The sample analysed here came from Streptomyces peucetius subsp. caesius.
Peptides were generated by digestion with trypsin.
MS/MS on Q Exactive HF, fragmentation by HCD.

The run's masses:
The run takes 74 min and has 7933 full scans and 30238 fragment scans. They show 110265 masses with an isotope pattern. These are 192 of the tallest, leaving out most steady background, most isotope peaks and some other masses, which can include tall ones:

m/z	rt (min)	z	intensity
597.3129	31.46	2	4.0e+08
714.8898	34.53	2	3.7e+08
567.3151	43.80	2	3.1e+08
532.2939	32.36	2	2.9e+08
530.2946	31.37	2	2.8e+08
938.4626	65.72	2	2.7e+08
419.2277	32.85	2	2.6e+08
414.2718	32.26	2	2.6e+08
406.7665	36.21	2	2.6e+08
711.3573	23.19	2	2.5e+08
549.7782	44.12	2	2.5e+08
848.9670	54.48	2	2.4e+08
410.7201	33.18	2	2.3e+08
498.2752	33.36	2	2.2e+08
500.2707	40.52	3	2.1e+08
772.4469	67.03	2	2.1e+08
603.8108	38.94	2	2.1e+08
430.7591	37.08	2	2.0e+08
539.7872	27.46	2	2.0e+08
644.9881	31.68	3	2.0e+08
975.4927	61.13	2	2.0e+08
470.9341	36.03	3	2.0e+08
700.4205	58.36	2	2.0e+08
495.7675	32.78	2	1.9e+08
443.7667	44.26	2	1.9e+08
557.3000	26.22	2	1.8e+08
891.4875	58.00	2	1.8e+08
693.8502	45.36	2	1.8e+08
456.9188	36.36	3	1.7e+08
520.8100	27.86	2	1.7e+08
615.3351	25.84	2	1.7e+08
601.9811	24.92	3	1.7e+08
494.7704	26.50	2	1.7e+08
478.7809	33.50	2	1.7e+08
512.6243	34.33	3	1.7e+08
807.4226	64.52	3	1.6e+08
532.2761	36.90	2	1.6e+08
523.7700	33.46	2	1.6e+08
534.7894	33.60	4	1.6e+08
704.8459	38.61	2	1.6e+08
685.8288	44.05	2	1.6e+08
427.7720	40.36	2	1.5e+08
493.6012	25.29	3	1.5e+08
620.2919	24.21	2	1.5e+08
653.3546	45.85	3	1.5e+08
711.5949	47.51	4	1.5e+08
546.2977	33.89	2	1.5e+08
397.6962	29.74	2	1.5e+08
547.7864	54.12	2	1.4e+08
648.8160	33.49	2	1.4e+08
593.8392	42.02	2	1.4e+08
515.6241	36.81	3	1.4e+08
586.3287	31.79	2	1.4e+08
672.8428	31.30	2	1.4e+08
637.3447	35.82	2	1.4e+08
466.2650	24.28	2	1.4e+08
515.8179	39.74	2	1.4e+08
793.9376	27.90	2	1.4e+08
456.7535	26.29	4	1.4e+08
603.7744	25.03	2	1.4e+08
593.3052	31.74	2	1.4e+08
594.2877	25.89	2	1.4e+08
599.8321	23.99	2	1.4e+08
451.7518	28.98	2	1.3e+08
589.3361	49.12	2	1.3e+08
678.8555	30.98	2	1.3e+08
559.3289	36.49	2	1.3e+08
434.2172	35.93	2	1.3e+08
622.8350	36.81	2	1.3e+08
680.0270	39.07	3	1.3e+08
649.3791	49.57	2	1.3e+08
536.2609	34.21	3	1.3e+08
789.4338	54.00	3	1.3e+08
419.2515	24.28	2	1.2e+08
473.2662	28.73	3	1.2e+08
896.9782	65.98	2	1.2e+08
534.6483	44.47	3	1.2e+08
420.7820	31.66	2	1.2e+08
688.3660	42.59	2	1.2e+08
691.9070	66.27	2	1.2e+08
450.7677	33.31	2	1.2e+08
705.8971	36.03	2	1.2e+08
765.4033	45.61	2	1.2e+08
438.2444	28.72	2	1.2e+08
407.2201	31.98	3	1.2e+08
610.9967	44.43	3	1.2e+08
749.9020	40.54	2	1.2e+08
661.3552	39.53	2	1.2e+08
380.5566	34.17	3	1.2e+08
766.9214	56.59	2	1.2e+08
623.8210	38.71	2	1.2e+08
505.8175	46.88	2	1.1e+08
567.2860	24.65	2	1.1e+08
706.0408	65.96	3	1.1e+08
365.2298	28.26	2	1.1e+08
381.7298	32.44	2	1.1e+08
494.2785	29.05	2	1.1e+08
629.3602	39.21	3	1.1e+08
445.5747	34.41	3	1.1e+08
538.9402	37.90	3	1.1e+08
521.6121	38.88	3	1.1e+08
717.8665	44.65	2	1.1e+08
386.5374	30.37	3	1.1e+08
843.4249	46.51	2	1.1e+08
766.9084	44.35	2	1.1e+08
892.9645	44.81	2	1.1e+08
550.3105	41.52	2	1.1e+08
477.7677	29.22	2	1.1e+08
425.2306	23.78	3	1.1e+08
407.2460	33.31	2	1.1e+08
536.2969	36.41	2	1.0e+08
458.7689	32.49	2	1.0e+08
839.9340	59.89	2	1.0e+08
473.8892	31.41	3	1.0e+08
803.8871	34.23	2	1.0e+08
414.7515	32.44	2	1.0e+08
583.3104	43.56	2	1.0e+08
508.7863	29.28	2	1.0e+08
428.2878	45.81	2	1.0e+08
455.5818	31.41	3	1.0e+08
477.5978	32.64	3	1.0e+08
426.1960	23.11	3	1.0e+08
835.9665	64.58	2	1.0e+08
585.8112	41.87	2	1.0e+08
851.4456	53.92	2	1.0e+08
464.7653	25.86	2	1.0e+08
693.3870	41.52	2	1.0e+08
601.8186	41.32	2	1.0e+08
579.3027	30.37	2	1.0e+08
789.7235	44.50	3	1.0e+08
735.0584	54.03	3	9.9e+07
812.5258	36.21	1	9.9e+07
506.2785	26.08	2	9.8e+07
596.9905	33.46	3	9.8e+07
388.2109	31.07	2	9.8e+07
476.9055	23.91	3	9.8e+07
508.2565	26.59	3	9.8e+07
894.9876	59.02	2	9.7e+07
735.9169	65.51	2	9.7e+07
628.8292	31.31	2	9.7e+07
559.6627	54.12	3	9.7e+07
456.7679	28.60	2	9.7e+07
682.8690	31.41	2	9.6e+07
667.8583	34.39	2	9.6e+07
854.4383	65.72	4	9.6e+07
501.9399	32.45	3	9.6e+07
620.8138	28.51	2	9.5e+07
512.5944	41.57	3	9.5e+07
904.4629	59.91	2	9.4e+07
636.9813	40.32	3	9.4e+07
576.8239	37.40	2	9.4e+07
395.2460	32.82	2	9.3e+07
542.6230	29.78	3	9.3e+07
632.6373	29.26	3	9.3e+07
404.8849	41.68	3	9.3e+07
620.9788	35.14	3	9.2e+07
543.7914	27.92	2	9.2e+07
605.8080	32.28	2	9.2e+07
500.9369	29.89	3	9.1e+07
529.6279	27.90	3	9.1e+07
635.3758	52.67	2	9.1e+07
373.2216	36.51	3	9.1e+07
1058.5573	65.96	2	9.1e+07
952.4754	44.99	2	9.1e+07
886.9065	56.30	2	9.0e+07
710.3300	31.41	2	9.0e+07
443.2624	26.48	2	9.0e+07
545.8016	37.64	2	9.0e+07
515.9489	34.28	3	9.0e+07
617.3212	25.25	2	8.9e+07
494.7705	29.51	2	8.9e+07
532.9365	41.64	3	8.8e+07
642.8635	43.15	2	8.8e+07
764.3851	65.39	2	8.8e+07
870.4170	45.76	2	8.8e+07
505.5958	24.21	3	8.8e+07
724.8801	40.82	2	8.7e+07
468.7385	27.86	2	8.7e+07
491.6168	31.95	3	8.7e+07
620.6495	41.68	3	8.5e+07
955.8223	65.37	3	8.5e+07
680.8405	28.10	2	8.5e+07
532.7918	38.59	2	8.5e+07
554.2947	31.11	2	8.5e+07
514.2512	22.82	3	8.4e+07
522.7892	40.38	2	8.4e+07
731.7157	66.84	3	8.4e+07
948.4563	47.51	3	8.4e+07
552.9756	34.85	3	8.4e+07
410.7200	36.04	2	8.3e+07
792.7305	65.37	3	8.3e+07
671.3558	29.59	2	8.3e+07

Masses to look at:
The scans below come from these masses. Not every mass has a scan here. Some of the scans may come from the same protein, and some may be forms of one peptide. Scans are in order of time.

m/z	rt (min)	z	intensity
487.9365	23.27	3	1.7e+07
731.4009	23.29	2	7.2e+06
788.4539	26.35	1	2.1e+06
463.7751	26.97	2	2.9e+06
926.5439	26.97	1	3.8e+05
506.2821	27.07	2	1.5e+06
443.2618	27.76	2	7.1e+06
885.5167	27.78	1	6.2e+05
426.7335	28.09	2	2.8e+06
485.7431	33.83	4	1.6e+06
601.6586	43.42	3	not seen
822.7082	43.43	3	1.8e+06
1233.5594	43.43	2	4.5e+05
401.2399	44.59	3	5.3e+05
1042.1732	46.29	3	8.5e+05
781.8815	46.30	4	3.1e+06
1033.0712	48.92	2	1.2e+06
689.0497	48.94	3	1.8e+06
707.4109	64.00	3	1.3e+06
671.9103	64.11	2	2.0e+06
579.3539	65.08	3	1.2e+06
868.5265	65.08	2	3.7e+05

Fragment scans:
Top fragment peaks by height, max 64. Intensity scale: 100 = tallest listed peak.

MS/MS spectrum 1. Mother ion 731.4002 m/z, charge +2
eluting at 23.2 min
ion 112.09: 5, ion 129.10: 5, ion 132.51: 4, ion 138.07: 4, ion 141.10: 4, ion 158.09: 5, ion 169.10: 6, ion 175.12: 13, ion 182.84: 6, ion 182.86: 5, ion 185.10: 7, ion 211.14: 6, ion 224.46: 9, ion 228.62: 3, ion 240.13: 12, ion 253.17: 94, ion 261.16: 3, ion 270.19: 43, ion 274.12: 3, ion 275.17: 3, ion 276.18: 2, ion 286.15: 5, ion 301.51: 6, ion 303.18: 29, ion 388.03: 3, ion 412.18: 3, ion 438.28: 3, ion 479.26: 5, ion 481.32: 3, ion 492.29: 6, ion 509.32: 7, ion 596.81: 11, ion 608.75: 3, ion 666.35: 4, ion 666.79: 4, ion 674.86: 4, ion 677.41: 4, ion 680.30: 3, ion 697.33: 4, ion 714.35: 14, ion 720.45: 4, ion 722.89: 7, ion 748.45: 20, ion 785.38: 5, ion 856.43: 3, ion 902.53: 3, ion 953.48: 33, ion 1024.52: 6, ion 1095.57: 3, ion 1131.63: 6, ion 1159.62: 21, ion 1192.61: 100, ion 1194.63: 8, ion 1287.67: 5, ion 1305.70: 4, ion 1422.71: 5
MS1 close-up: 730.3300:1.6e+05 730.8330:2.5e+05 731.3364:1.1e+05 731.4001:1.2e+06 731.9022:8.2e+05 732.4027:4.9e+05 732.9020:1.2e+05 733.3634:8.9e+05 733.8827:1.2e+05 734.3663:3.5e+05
Peptide candidates:
1) IRPAAPAAPGAGEAGR (firm)
Identified fragments: 112.09 is Imm-R-NH3 | 141.10 is int. PA-CO | 158.09 is y1-NH3+ | 169.10 is int. PA | 175.12 is y1+ | 240.13 is int. PAA | 253.17 is b2-NH3+ | 270.19 is b2+ | 286.15 is y3-NH3+ | 303.18 is y3+ | 412.18 is int. PGAGE | 438.28 is b4+ | 479.26 is int. PAAPAA | 481.32 is a5+ | 492.29 is b5-NH3+ | 509.32 is b5+ | 596.81 is y14++ | 666.35 is y15-NH3++ | 674.86 is y15++ | 677.41 is b7+ | 697.33 is y8-NH3+ | 714.35 is y8+ | 720.45 is a8+ | 722.89 is prec-NH3++ | 748.45 is b8+ | 785.38 is y9+ | 856.43 is y10+ | 902.53 is b10+ | 953.48 is y11+ | 1024.52 is y12+ | 1095.57 is y13+ | 1131.63 is a13+ | 1159.62 is b13+ | 1192.61 is y14+ | 1287.67 is b15+

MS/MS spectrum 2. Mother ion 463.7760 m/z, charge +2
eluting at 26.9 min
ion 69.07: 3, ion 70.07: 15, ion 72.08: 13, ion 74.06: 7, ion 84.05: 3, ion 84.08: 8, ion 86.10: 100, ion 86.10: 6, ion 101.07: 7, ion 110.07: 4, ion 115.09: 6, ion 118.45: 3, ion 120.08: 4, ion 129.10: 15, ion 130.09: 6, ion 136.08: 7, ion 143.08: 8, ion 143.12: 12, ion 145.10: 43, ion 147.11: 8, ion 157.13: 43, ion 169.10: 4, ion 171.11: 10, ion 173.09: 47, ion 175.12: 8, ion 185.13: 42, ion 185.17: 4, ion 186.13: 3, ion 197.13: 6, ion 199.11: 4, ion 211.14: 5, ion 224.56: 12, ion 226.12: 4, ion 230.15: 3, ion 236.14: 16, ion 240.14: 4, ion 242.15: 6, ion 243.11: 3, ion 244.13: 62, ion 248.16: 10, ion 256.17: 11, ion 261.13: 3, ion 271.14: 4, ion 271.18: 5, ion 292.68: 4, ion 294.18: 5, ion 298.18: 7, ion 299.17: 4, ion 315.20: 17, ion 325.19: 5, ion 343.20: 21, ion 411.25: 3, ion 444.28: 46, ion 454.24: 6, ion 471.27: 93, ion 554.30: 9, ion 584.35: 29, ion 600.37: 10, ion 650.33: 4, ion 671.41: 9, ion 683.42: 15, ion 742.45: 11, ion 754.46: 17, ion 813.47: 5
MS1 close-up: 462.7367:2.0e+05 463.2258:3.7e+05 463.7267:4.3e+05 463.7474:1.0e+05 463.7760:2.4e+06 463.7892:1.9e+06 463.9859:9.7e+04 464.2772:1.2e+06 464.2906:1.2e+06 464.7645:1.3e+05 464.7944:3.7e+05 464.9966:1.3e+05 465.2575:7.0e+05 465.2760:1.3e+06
Peptide candidates:
1) TAAVIPAAGR (firm)
Identified fragments: 70.07 is Imm-P | 72.08 is Imm-V | 74.06 is a1+ | 86.10 is Imm-L/I | 115.09 is int. AA-CO | 143.08 is int. AA | 143.12 is int. AV-CO | 145.10 is a2+ | 169.10 is int. PA | 171.11 is int. AV | 173.09 is b2+ | 175.12 is y1+ | 211.14 is int. IP | 226.12 is b3-H2O+ | 236.14 is y5++ | 240.14 is int. PAA | 242.15 is int. AAV | 244.13 is b3+ | 292.68 is y6++ | 315.20 is a4+ | 325.19 is b4-H2O+ | 343.20 is b4+ | 454.24 is y5-NH3+ | 471.27 is y5+ | 584.35 is y6+ | 683.42 is y7+ | 754.46 is y8+
Likely also present: IAAAGVPVTK (2+, m/z 463.79): 147.11 is y1+ | 185.13 is b2+ | 248.16 is y2+ | 256.17 is b3+ | 444.28 is y4+ | 600.37 is y6+ | 671.41 is y7+ | 742.45 is y8+

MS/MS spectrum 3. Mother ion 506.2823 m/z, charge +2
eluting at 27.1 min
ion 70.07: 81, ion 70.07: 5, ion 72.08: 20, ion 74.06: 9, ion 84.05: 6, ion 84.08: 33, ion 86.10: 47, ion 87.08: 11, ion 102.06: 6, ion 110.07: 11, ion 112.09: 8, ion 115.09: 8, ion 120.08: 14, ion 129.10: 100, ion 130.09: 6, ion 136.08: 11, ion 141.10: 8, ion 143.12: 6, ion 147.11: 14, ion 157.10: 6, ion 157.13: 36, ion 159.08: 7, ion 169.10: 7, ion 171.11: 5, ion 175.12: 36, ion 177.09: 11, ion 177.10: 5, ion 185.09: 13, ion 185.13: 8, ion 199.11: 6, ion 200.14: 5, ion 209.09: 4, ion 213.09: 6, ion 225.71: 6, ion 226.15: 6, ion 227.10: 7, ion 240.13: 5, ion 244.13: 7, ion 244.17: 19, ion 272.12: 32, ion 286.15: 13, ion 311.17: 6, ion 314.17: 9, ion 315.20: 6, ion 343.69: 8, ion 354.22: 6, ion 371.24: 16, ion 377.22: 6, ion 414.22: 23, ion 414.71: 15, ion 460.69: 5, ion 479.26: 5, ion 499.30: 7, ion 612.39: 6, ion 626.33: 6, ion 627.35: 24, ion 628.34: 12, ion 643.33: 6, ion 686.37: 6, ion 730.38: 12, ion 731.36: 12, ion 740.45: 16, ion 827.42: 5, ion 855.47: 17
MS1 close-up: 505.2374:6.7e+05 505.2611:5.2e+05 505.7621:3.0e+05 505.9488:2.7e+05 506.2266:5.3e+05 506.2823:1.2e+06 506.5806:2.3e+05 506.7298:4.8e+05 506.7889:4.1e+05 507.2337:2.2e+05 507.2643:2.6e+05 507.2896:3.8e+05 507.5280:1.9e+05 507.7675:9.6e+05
Peptide candidates:
1) (+57.02)-VDIQQPVR (good)
2) ALPSDVNAPK (speculative)
Identified fragments, assuming the first: 70.07 is Imm-P | 72.08 is Imm-V | 84.05 is Imm-Q-NH3 | 86.10 is Imm-L/I | 112.09 is Imm-R-NH3 | 129.10 is a1+ | 157.10 is b1+ | 175.12 is y1+ | 244.13 is a2+ | 272.12 is b2+ | 354.22 is y3-NH3+ | 371.24 is y3+ | 499.30 is y4+ | 627.35 is y5+ | 740.45 is y6+ | 855.47 is y7+

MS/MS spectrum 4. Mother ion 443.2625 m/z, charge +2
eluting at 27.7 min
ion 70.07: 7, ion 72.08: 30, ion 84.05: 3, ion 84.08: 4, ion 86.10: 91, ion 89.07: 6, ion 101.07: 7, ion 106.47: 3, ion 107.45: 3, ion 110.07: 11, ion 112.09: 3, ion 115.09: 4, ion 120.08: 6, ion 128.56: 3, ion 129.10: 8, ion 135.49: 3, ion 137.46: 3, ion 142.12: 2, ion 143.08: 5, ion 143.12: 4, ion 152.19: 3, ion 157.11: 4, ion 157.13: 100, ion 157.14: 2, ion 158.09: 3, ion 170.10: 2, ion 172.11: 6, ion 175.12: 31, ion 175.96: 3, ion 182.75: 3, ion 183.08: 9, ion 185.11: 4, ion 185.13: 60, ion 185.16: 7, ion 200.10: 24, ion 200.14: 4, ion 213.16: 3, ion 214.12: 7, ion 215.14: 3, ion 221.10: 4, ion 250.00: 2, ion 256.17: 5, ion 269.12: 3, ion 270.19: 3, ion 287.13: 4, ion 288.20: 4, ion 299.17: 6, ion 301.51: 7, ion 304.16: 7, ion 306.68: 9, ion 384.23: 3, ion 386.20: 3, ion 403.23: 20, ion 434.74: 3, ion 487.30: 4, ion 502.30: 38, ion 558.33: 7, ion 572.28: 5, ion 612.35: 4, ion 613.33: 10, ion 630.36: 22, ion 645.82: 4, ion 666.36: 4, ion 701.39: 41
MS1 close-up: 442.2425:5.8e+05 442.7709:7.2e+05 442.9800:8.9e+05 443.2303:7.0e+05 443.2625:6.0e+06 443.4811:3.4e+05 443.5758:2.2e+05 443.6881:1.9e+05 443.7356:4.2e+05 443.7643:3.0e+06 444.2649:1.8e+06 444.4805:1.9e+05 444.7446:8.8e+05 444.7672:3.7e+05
Peptide candidates:
1) ALAQVVER (firm)
Identified fragments: 72.08 is Imm-V | 84.05 is Imm-E-H2O | 86.10 is Imm-L/I | 101.07 is Imm-Q | 112.09 is Imm-R-NH3 | 157.13 is a2+ | 158.09 is y1-NH3+ | 172.11 is int. AQ-CO | 175.12 is y1+ | 185.13 is b2+ | 200.10 is int. AQ | 256.17 is b3+ | 287.13 is y2-NH3+ | 299.17 is int. AQV | 304.16 is y2+ | 306.68 is y5-H2O++ | 384.23 is b4+ | 386.20 is y3-NH3+ | 403.23 is y3+ | 502.30 is y4+ | 612.35 is y5-H2O+ | 613.33 is y5-NH3+ | 630.36 is y5+ | 701.39 is y6+

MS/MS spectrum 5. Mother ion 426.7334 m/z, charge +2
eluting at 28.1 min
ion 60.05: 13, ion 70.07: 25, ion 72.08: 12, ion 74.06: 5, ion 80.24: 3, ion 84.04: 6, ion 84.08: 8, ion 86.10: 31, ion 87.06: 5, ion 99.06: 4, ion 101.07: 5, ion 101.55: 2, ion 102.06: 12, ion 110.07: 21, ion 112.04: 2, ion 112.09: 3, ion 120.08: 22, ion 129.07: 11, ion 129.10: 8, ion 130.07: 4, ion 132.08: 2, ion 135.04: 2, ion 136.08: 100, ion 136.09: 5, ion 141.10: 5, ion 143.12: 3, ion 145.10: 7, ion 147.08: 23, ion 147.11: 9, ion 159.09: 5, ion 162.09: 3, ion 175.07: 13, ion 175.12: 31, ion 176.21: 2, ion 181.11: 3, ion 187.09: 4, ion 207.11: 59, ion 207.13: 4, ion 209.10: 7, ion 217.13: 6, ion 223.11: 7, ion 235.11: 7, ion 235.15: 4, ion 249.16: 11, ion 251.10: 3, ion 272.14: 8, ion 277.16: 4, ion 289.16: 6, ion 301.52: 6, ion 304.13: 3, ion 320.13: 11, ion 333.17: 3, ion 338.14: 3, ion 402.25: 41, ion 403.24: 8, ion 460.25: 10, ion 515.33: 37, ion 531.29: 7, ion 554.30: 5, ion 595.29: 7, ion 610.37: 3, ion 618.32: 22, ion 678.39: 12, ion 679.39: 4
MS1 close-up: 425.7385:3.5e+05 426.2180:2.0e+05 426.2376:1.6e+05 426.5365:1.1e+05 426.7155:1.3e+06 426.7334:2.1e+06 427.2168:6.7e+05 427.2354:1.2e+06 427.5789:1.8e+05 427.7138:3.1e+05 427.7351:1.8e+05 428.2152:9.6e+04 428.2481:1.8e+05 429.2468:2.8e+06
Peptide candidates:
1) SSYLINR (firm)
Identified fragments: 60.05 is a1+ | 86.10 is Imm-L/I | 87.06 is Imm-N | 112.09 is Imm-R-NH3 | 136.08 is Imm-Y | 147.08 is a2+ | 175.07 is b2+ | 175.12 is y1+ | 223.11 is int. SY-CO | 249.16 is int. YL-CO | 251.10 is int. SY | 272.14 is y2-NH3+ | 277.16 is int. YL | 289.16 is y2+ | 320.13 is b3-H2O+ | 338.14 is b3+ | 402.25 is y3+ | 515.33 is y4+ | 678.39 is y5+

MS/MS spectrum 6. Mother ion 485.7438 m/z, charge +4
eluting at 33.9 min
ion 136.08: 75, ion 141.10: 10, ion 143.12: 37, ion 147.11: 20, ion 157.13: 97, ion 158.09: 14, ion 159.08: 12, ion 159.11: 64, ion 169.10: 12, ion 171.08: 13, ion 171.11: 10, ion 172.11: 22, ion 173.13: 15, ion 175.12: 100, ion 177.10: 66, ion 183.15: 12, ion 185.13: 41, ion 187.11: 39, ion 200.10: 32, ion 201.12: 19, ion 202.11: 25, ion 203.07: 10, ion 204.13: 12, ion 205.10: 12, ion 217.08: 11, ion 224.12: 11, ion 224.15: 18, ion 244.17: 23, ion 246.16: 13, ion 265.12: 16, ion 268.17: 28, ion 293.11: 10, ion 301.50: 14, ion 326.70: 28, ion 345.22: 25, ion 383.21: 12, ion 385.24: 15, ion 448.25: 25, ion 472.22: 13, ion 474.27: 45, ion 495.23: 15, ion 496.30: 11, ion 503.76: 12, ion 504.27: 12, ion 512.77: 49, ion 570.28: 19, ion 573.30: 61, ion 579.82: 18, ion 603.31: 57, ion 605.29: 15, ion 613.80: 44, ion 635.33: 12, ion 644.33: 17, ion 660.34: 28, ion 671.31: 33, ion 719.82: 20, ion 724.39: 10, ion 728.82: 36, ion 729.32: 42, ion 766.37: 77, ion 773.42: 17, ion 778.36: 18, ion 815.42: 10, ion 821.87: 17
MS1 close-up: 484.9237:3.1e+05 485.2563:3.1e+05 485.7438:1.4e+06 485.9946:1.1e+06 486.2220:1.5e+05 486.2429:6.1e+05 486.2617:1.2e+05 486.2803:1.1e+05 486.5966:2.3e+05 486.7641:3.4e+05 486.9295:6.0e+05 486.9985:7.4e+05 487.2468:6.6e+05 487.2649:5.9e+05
Peptide candidates:
1) ALLSVDDSDEQDRLAHR (firm)
Identified fragments: 157.13 is a2+ | 158.09 is y1-NH3+ | 175.12 is y1+ | 185.13 is b2+ | 326.70 is y5++ | 383.21 is y3+ | 385.24 is b4+ | 448.25 is y7++ | 496.30 is y4+ | 503.76 is y8-H2O++ | 504.27 is y8-H2O++ iso1 | 512.77 is y8++ | 570.28 is y9++ | 605.29 is y10-NH3++ | 613.80 is y10++ | 671.31 is y11++ | 719.82 is y12-H2O++ | 728.82 is y12++ | 729.32 is y12++ iso1 | 778.36 is y13++ | 821.87 is y14++

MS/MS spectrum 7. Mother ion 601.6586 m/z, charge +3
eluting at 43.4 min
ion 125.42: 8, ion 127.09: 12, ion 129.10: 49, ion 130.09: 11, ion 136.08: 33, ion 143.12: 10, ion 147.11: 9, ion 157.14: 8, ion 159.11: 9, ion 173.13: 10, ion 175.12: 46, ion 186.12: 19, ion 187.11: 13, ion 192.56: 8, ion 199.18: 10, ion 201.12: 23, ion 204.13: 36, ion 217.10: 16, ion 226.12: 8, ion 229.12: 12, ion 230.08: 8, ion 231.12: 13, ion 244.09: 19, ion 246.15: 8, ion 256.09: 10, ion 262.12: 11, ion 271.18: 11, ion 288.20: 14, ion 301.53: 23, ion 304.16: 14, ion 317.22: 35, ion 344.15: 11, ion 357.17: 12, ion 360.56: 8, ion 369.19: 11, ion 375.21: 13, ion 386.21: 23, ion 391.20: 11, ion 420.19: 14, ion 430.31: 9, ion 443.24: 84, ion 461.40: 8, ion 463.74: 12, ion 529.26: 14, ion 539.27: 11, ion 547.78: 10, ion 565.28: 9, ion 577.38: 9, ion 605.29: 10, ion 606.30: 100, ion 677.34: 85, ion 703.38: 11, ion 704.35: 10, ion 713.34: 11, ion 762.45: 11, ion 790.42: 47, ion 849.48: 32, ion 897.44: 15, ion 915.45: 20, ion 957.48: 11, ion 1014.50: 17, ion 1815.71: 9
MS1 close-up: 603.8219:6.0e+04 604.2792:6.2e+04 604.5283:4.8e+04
Peptide candidates:
1) FNKHADQLSANFLLGK (firm)
Identified fragments: 129.10 is y1-H2O+ | 130.09 is y1-NH3+ | 147.11 is y1+ | 159.11 is y3++ | 186.12 is y2-H2O+ | 187.11 is y2-NH3+ | 204.13 is y2+ | 262.12 is b2+ | 317.22 is y3+ | 357.17 is b6++ | 430.31 is y4+ | 547.78 is b10-H2O++ | 577.38 is y5+ | 605.29 is b11-NH3++ | 713.34 is b6+ | 762.45 is y7+ | 849.48 is y8+

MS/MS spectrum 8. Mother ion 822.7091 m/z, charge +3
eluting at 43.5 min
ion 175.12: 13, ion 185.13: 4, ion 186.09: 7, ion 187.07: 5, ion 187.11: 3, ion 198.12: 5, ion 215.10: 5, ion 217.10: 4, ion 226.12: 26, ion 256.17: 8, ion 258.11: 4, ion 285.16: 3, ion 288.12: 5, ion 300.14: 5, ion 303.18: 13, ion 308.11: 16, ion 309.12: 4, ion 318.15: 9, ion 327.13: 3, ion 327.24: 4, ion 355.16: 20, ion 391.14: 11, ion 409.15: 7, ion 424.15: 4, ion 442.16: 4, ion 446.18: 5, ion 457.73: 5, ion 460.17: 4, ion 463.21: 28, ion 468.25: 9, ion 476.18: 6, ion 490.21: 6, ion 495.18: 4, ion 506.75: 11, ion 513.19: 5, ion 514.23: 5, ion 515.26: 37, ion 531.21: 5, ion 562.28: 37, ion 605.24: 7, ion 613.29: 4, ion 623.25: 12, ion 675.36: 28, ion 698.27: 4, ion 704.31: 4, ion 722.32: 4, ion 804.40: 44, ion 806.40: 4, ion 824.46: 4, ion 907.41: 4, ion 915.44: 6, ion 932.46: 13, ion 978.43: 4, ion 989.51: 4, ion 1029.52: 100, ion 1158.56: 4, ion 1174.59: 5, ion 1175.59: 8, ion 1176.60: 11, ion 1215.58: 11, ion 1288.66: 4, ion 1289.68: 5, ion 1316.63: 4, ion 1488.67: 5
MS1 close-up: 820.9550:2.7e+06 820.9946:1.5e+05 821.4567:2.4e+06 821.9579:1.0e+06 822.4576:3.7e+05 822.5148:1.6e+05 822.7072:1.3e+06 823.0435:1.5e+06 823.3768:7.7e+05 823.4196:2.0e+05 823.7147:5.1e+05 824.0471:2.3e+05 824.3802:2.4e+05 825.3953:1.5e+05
Peptide candidates:
1) FC(+57.02)TVDVGQAN(+0.98)GTGEPQEIVC(+57.02)GAR (good)
Identified fragments: 175.12 is y1+ | 186.09 is int. GQ | 187.07 is int. AN(+0.98) | 187.11 is int. VD-CO | 198.12 is int. PQ-CO | 215.10 is int. VD | 226.12 is int. PQ | 258.11 is int. QE | 285.16 is int. VGQ | 288.12 is int. TGE | 303.18 is y3+ | 308.11 is b2+ | 355.16 is int. EPQ | 391.14 is b3-H2O+ | 409.15 is b3+ | 446.18 is y4-NH3+ | 457.73 is y8-H2O++ | 463.21 is y4+ | 468.25 is int. PQEI | 476.18 is int. C(+57.02)TVD | 490.21 is b4-H2O+ | 506.75 is y9-NH3++ | 515.26 is y9++ | 562.28 is y5+ | 605.24 is b5-H2O+ | 623.25 is b5+ | 675.36 is y6+ | 704.31 is b6-H2O+ | 722.32 is b6+ | 804.40 is y7+ | 915.44 is y8-NH3+ | 932.46 is y8+ | 978.43 is b9+ | 1029.52 is y9+ | 1158.56 is y10+ | 1215.58 is y11+ | 1316.63 is y12+ | 1488.67 is y14+

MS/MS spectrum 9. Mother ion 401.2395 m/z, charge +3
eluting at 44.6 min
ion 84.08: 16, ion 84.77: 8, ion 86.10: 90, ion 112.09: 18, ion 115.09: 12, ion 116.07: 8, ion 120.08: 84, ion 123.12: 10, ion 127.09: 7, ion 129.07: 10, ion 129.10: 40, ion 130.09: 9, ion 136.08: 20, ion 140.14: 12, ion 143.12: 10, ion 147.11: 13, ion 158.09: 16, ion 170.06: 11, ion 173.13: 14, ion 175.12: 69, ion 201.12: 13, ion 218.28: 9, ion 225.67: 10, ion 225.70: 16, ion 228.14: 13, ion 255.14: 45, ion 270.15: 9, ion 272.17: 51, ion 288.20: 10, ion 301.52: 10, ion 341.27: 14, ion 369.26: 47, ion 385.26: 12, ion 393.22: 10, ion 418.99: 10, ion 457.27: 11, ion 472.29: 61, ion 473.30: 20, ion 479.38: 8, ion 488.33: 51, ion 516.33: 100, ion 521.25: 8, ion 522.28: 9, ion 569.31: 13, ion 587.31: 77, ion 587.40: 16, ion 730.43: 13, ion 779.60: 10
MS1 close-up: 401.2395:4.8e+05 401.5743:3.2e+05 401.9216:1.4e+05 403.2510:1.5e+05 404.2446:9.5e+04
Peptide candidates:
1) RVLFVDSLPR (firm)
Identified fragments: 86.10 is Imm-L/I | 112.09 is Imm-R-NH3 | 120.08 is b2-NH3++ | 158.09 is y1-NH3+ | 173.13 is int. SL-CO | 175.12 is y1+ | 201.12 is int. SL | 228.14 is y4-NH3++ | 255.14 is y2-NH3+ | 272.17 is y2+ | 341.27 is a3+ | 369.26 is b3+ | 385.26 is y3+ | 472.29 is y4+ | 488.33 is a4+ | 516.33 is b4+ | 569.31 is y5-H2O+ | 587.31 is y5+ | 730.43 is b6+

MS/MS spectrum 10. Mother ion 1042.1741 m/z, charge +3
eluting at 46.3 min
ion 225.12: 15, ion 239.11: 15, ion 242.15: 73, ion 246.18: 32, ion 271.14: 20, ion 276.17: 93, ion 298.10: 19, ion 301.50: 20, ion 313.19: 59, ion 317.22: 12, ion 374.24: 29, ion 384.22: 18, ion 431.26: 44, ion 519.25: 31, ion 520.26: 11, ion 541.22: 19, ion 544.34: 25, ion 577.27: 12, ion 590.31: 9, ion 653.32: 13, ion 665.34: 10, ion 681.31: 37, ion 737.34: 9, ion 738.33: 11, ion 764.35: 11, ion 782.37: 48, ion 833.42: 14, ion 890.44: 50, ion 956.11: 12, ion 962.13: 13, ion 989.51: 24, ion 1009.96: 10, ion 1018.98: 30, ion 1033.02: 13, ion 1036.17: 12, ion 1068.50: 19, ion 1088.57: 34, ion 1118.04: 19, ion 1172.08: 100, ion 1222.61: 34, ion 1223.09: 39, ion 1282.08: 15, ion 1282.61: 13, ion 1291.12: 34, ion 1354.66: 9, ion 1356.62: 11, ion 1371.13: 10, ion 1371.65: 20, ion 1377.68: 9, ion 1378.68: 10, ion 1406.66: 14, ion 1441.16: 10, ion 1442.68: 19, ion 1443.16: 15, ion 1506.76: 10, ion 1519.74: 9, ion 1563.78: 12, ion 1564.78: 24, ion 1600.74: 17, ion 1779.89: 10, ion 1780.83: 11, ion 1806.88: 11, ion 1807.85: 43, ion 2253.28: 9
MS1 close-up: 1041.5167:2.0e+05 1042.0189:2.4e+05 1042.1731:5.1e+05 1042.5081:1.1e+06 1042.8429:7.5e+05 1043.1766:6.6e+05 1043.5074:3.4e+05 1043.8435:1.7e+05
Peptide candidates:
1) LQAAC(+57.02)HTPYFRPYTNTDVVGC(+57.02)ELGGAVK (firm)
Identified fragments: 225.12 is b2-NH3+ | 239.11 is int. HT | 242.15 is b2+ | 246.18 is y2+ | 271.14 is int. QAA | 298.10 is int. C(+57.02)H | 313.19 is b3+ | 317.22 is y3+ | 374.24 is y4+ | 384.22 is b4+ | 431.26 is y5+ | 544.34 is y6+ | 653.32 is a6+ | 681.31 is b6+ | 764.35 is b7-H2O+ | 782.37 is b7+ | 833.42 is y8+ | 890.44 is y9+ | 989.51 is y10+ | 1009.96 is b17-H2O++ | 1018.98 is b17++ | 1033.02 is y19-H2O++ | 1036.17 is prec-H2O+++ | 1068.50 is b18++ | 1088.57 is y11+ | 1118.04 is b19++ | 1172.08 is y21++ | 1222.61 is y22++ | 1282.08 is b22-H2O++ | 1282.61 is y23-NH3++ | 1291.12 is y23++ | 1371.13 is y24++ | 1406.66 is y25++ | 1442.68 is b12+ | 1519.74 is y15+

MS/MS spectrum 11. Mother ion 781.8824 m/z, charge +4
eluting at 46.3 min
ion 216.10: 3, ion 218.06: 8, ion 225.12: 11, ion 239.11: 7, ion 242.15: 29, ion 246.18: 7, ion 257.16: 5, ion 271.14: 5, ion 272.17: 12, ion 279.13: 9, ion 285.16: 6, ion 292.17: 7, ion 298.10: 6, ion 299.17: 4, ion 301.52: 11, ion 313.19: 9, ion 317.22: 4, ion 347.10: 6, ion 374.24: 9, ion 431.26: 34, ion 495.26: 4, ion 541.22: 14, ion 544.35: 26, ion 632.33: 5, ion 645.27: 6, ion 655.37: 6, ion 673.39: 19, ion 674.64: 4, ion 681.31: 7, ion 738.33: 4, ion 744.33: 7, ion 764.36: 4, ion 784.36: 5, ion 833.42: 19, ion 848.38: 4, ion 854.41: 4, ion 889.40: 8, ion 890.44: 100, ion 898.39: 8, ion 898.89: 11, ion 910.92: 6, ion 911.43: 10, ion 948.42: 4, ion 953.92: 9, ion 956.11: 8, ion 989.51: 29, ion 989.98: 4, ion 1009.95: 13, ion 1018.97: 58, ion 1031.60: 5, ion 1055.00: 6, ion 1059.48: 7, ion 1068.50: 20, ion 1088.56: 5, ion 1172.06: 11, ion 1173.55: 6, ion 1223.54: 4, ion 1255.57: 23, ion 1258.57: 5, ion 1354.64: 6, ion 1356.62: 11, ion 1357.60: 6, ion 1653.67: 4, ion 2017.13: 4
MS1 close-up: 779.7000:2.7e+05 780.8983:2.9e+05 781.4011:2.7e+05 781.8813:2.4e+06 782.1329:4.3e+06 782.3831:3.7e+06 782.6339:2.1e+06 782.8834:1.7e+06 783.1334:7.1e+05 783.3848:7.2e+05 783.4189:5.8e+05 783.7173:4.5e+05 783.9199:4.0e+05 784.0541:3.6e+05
The same neutral mass as scan 10, in a different charge state and at about the same time. Shared peaks include scan 10's y3+, y4+, y5+, y6+, y8+, y9+, y10+ and y21++.
Peptide candidates:
1) LQAAC(+57.02)HTPYFRPYTNTDVVGC(+57.02)ELGGAVK (firm)
Identified fragments: 216.10 is int. TN | 218.06 is int. GC(+57.02) | 225.12 is b2-NH3+ | 239.11 is int. HT | 242.15 is b2+ | 246.18 is y2+ | 271.14 is int. QAA | 285.16 is int. GGAV | 298.10 is int. C(+57.02)H | 299.17 is int. LGGA | 313.19 is b3+ | 317.22 is y3+ | 347.10 is int. GC(+57.02)E | 374.24 is y4+ | 431.26 is y5+ | 495.26 is y10++ | 544.35 is y6+ | 655.37 is y7-H2O+ | 673.39 is y7+ | 681.31 is b6+ | 764.36 is b7-H2O+ | 833.42 is y8+ | 890.44 is y9+ | 910.92 is b15++ | 911.43 is b15++ iso1 | 989.51 is y10+ | 1009.95 is b17-H2O++ | 1018.97 is b17++ | 1059.48 is b18-H2O++ | 1068.50 is b18++ | 1172.06 is y21++

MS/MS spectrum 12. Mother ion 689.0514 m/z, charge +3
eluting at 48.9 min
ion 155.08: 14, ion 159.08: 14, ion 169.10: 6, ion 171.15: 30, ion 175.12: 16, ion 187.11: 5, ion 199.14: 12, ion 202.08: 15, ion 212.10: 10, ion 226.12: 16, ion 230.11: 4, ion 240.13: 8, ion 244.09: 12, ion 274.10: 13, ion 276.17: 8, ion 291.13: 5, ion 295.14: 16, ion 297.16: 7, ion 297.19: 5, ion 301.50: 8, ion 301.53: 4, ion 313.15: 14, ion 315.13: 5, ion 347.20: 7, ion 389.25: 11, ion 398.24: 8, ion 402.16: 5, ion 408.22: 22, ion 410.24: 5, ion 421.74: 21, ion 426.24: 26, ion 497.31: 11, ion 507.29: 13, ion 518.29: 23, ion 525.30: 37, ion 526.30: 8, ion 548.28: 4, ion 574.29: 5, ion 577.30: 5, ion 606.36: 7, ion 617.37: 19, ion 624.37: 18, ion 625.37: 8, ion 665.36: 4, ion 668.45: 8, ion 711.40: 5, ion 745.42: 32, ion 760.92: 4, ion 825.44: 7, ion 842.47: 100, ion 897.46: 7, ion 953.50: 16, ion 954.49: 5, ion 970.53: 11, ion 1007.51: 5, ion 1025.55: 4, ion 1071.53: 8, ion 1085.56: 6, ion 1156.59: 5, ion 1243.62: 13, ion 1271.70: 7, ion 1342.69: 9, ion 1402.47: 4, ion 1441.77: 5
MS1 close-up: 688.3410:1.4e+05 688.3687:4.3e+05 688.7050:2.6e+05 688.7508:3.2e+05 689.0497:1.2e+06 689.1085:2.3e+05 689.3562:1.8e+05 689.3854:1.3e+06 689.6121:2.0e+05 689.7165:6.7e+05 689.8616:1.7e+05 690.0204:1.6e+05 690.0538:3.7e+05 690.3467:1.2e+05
Peptide candidates:
1) VVPGGTLVVSADQPGAVELTR (firm)
Identified fragments: 155.08 is int. PG | 159.08 is int. GT | 169.10 is int. VS-H2O | 171.15 is a2+ | 175.12 is y1+ | 187.11 is int. VS | 199.14 is b2+ | 212.10 is int. PGG | 226.12 is int. QP | 244.09 is int. DQ | 274.10 is int. SAD | 276.17 is y2+ | 313.15 is int. PGGT | 315.13 is int. ADQ | 389.25 is y3+ | 402.16 is int. SADQ | 410.24 is b5+ | 421.74 is y8++ | 426.24 is int. PGGTL | 518.29 is y4+ | 525.30 is int. PGGTLV | 606.36 is b7-H2O+ | 617.37 is y5+ | 624.37 is b7+ | 745.42 is y7+ | 825.44 is y8-NH3+ | 842.47 is y8+ | 953.50 is y9-NH3+ | 970.53 is y9+ | 1085.56 is y10+ | 1156.59 is y11+ | 1243.62 is y12+ | 1342.69 is y13+ | 1441.77 is y14+

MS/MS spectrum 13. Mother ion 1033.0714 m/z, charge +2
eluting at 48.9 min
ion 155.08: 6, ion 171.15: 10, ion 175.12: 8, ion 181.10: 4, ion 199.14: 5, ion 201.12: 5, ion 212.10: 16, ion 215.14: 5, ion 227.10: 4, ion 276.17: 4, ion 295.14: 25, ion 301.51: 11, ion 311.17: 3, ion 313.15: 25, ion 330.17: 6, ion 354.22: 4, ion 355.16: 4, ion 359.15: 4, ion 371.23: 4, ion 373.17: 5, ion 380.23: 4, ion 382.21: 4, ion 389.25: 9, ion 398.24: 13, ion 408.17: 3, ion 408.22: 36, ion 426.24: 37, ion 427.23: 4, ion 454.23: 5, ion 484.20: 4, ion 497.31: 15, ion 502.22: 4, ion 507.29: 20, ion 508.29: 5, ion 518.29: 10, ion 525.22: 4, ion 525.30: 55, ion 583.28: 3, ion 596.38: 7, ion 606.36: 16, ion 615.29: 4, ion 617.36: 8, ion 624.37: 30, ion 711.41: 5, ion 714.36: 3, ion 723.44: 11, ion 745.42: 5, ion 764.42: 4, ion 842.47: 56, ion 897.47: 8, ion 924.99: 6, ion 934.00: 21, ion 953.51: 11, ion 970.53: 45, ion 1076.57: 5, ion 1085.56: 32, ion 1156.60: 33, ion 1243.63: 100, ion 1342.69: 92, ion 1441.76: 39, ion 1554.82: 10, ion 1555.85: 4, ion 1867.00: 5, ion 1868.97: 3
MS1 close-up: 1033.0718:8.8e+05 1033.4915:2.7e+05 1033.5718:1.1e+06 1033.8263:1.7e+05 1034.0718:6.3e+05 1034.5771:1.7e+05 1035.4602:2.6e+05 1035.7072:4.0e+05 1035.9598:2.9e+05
Same neutral mass as scan 12, in a different charge state and at about the same time. The peaks in common include that scan's y7+, y8+, y9+, y10+, y11+, y12+, y13+ and y14+.
Peptide candidates:
1) VVPGGTLVVSADQPGAVELTR (firm)
Identified fragments: 155.08 is int. PG | 171.15 is a2+ | 175.12 is y1+ | 199.14 is b2+ | 212.10 is int. PGG | 215.14 is int. TL | 276.17 is y2+ | 311.17 is int. VPGG | 313.15 is int. PGGT | 371.23 is int. GTLV | 373.17 is int. VSAD | 389.25 is y3+ | 426.24 is int. PGGTL | 454.23 is int. PGAVE | 518.29 is y4+ | 525.30 is int. PGGTLV | 596.38 is a7+ | 606.36 is b7-H2O+ | 617.36 is y5+ | 624.37 is b7+ | 723.44 is b8+ | 745.42 is y7+ | 842.47 is y8+ | 924.99 is y19-H2O++ | 934.00 is y19++ | 953.51 is y9-NH3+ | 970.53 is y9+ | 1085.56 is y10+ | 1156.60 is y11+ | 1243.63 is y12+ | 1342.69 is y13+ | 1441.76 is y14+ | 1867.00 is y19+

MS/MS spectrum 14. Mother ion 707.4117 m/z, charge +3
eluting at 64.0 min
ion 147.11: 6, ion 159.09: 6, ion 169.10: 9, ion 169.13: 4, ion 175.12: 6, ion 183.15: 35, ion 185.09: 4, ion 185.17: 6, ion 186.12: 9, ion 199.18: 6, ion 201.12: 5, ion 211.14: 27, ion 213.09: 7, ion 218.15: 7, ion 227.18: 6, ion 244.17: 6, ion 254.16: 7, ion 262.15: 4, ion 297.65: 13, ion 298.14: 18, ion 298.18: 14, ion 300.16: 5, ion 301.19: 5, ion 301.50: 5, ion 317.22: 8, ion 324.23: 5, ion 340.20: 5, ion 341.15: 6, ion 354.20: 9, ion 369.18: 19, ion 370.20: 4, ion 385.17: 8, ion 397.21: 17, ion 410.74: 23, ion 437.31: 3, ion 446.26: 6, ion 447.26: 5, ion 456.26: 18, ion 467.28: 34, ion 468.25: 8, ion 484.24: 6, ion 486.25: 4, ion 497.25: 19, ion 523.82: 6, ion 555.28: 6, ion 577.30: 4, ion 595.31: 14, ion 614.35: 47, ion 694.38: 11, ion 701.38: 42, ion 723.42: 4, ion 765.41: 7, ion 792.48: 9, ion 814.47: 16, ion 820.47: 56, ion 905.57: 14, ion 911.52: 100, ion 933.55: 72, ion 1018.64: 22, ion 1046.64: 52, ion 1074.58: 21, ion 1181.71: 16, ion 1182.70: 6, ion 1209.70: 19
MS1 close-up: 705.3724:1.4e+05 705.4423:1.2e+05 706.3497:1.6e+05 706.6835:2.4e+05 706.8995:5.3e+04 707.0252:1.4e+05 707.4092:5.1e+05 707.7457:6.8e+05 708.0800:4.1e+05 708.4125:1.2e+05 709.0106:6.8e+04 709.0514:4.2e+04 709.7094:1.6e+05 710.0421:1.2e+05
Peptide candidates: no confident match

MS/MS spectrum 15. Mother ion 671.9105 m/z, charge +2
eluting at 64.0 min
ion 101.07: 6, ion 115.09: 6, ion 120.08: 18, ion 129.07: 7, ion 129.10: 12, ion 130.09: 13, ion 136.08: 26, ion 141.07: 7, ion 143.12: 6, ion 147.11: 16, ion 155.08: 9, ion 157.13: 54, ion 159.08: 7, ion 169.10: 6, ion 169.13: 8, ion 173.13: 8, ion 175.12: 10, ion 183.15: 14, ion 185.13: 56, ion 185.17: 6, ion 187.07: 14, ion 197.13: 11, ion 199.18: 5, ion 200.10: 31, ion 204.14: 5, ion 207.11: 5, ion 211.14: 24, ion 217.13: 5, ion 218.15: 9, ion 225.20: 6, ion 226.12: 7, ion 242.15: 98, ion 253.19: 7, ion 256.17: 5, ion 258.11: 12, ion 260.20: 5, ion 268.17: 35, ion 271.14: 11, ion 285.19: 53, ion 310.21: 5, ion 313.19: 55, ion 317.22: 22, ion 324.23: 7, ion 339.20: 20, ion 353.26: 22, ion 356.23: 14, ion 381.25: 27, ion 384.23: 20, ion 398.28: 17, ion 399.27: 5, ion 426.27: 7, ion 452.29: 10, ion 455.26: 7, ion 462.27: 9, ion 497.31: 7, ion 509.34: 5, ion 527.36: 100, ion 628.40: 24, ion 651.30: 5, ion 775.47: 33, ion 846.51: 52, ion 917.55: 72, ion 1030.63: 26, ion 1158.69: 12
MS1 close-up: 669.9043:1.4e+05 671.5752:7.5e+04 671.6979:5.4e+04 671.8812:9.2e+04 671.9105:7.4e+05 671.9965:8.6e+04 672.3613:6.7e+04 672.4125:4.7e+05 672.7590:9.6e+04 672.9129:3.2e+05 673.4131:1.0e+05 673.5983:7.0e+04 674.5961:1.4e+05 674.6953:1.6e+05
Peptide candidates:
1) LAGALAAFTPLGLK (firm)
Identified fragments: 101.07 is int. AG-CO | 120.08 is Imm-F | 129.07 is int. AG | 129.10 is y1-H2O+ | 130.09 is y1-NH3+ | 147.11 is y1+ | 157.13 is a2+ | 183.15 is int. PL-CO | 185.13 is b2+ | 200.10 is int. AGA | 211.14 is int. PL | 242.15 is b3+ | 256.17 is int. ALA | 260.20 is y2+ | 268.17 is int. PLG | 285.19 is a4+ | 313.19 is b4+ | 317.22 is y3+ | 381.25 is int. PLGL | 398.28 is a5+ | 426.27 is b5+ | 497.31 is b6+ | 527.36 is y5+ | 628.40 is y6+ | 775.47 is y7+ | 846.51 is y8+ | 917.55 is y9+ | 1030.63 is y10+ | 1158.69 is y12+

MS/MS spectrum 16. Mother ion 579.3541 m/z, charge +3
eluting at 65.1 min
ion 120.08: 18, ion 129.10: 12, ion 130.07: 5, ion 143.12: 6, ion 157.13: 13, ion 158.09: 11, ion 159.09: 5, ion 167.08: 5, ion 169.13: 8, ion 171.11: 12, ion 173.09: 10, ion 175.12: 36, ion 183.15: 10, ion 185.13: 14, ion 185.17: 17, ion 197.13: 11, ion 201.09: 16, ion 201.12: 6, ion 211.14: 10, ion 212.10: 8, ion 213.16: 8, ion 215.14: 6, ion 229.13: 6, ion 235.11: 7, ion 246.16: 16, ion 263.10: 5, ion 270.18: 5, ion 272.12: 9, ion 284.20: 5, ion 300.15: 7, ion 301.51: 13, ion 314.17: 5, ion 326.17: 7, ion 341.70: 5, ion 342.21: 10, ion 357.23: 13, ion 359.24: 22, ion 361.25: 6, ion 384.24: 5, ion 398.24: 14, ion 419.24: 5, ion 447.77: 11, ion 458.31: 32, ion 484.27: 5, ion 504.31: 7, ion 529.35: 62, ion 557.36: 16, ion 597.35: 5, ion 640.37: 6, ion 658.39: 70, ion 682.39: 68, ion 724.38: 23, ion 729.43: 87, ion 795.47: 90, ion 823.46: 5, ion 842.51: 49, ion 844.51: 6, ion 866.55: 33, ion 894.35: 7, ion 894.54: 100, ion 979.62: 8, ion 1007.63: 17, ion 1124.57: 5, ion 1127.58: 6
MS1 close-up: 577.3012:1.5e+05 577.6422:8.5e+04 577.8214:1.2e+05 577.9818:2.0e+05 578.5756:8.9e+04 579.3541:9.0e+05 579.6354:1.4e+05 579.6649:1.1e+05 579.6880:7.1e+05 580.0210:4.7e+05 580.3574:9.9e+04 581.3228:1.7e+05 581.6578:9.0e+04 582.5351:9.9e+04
Peptide candidates:
1) VTRPLDLVLAEAVLAR (firm)
Identified fragments: 143.12 is int. AV-CO | 157.13 is int. LA-CO | 158.09 is y1-NH3+ | 171.11 is int. AV | 173.09 is int. AE-CO | 175.12 is y1+ | 183.15 is int. PL-CO | 185.13 is int. LA | 185.17 is int. LV-CO | 201.09 is int. AE | 201.12 is b2+ | 211.14 is int. PL | 213.16 is int. LV | 229.13 is y2-NH3+ | 246.16 is y2+ | 272.12 is int. AEA | 284.20 is int. VLA | 300.15 is int. EAV | 314.17 is int. LAE | 326.17 is int. PLD | 341.70 is b6++ | 342.21 is y3-NH3+ | 357.23 is b3+ | 359.24 is y3+ | 398.24 is b7++ | 447.77 is b8++ | 458.31 is y4+ | 504.31 is b9++ | 529.35 is y5+ | 640.37 is y6-H2O+ | 658.39 is y6+ | 682.39 is b6+ | 729.43 is y7+ | 795.47 is b7+ | 842.51 is y8+ | 866.55 is a8+ | 894.54 is b8+ | 1007.63 is b9+

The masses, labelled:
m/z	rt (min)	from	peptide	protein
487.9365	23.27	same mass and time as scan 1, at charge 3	IRPAAPAAPGAGEAGR	-
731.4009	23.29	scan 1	IRPAAPAAPGAGEAGR	-
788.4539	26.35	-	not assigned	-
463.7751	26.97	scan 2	TAAVIPAAGR	ispD
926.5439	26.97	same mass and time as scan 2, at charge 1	TAAVIPAAGR	ispD
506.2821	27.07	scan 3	(+57.02)-VDIQQPVR	-
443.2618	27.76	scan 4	ALAQVVER	-
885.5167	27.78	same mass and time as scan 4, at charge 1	ALAQVVER	-
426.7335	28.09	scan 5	SSYLINR	-
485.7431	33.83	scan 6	ALLSVDDSDEQDRLAHR	-
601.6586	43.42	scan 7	FNKHADQLSANFLLGK	-
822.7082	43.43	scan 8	FC(+57.02)TVDVGQAN(+0.98)GTGEPQEIVC(+57.02)GAR	-
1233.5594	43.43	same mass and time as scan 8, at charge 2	FC(+57.02)TVDVGQAN(+0.98)GTGEPQEIVC(+57.02)GAR	-
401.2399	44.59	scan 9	RVLFVDSLPR	-
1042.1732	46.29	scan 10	LQAAC(+57.02)HTPYFRPYTNTDVVGC(+57.02)ELGGAVK	-
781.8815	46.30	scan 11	LQAAC(+57.02)HTPYFRPYTNTDVVGC(+57.02)ELGGAVK	-
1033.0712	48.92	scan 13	VVPGGTLVVSADQPGAVELTR	-
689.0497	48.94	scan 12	VVPGGTLVVSADQPGAVELTR	-
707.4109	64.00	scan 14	not assigned	-
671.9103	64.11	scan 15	LAGALAAFTPLGLK	-
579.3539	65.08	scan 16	VTRPLDLVLAEAVLAR	ispD
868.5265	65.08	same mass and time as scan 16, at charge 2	VTRPLDLVLAEAVLAR	ispD

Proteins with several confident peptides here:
- Scans 2 and 16: 2 peptides of 2-C-methyl-D-erythritol 4-phosphate cytidylyltransferase (ispD, A0ABY6I7I3). These scans cover residues 10-19 and 223-238 of its 245 residues.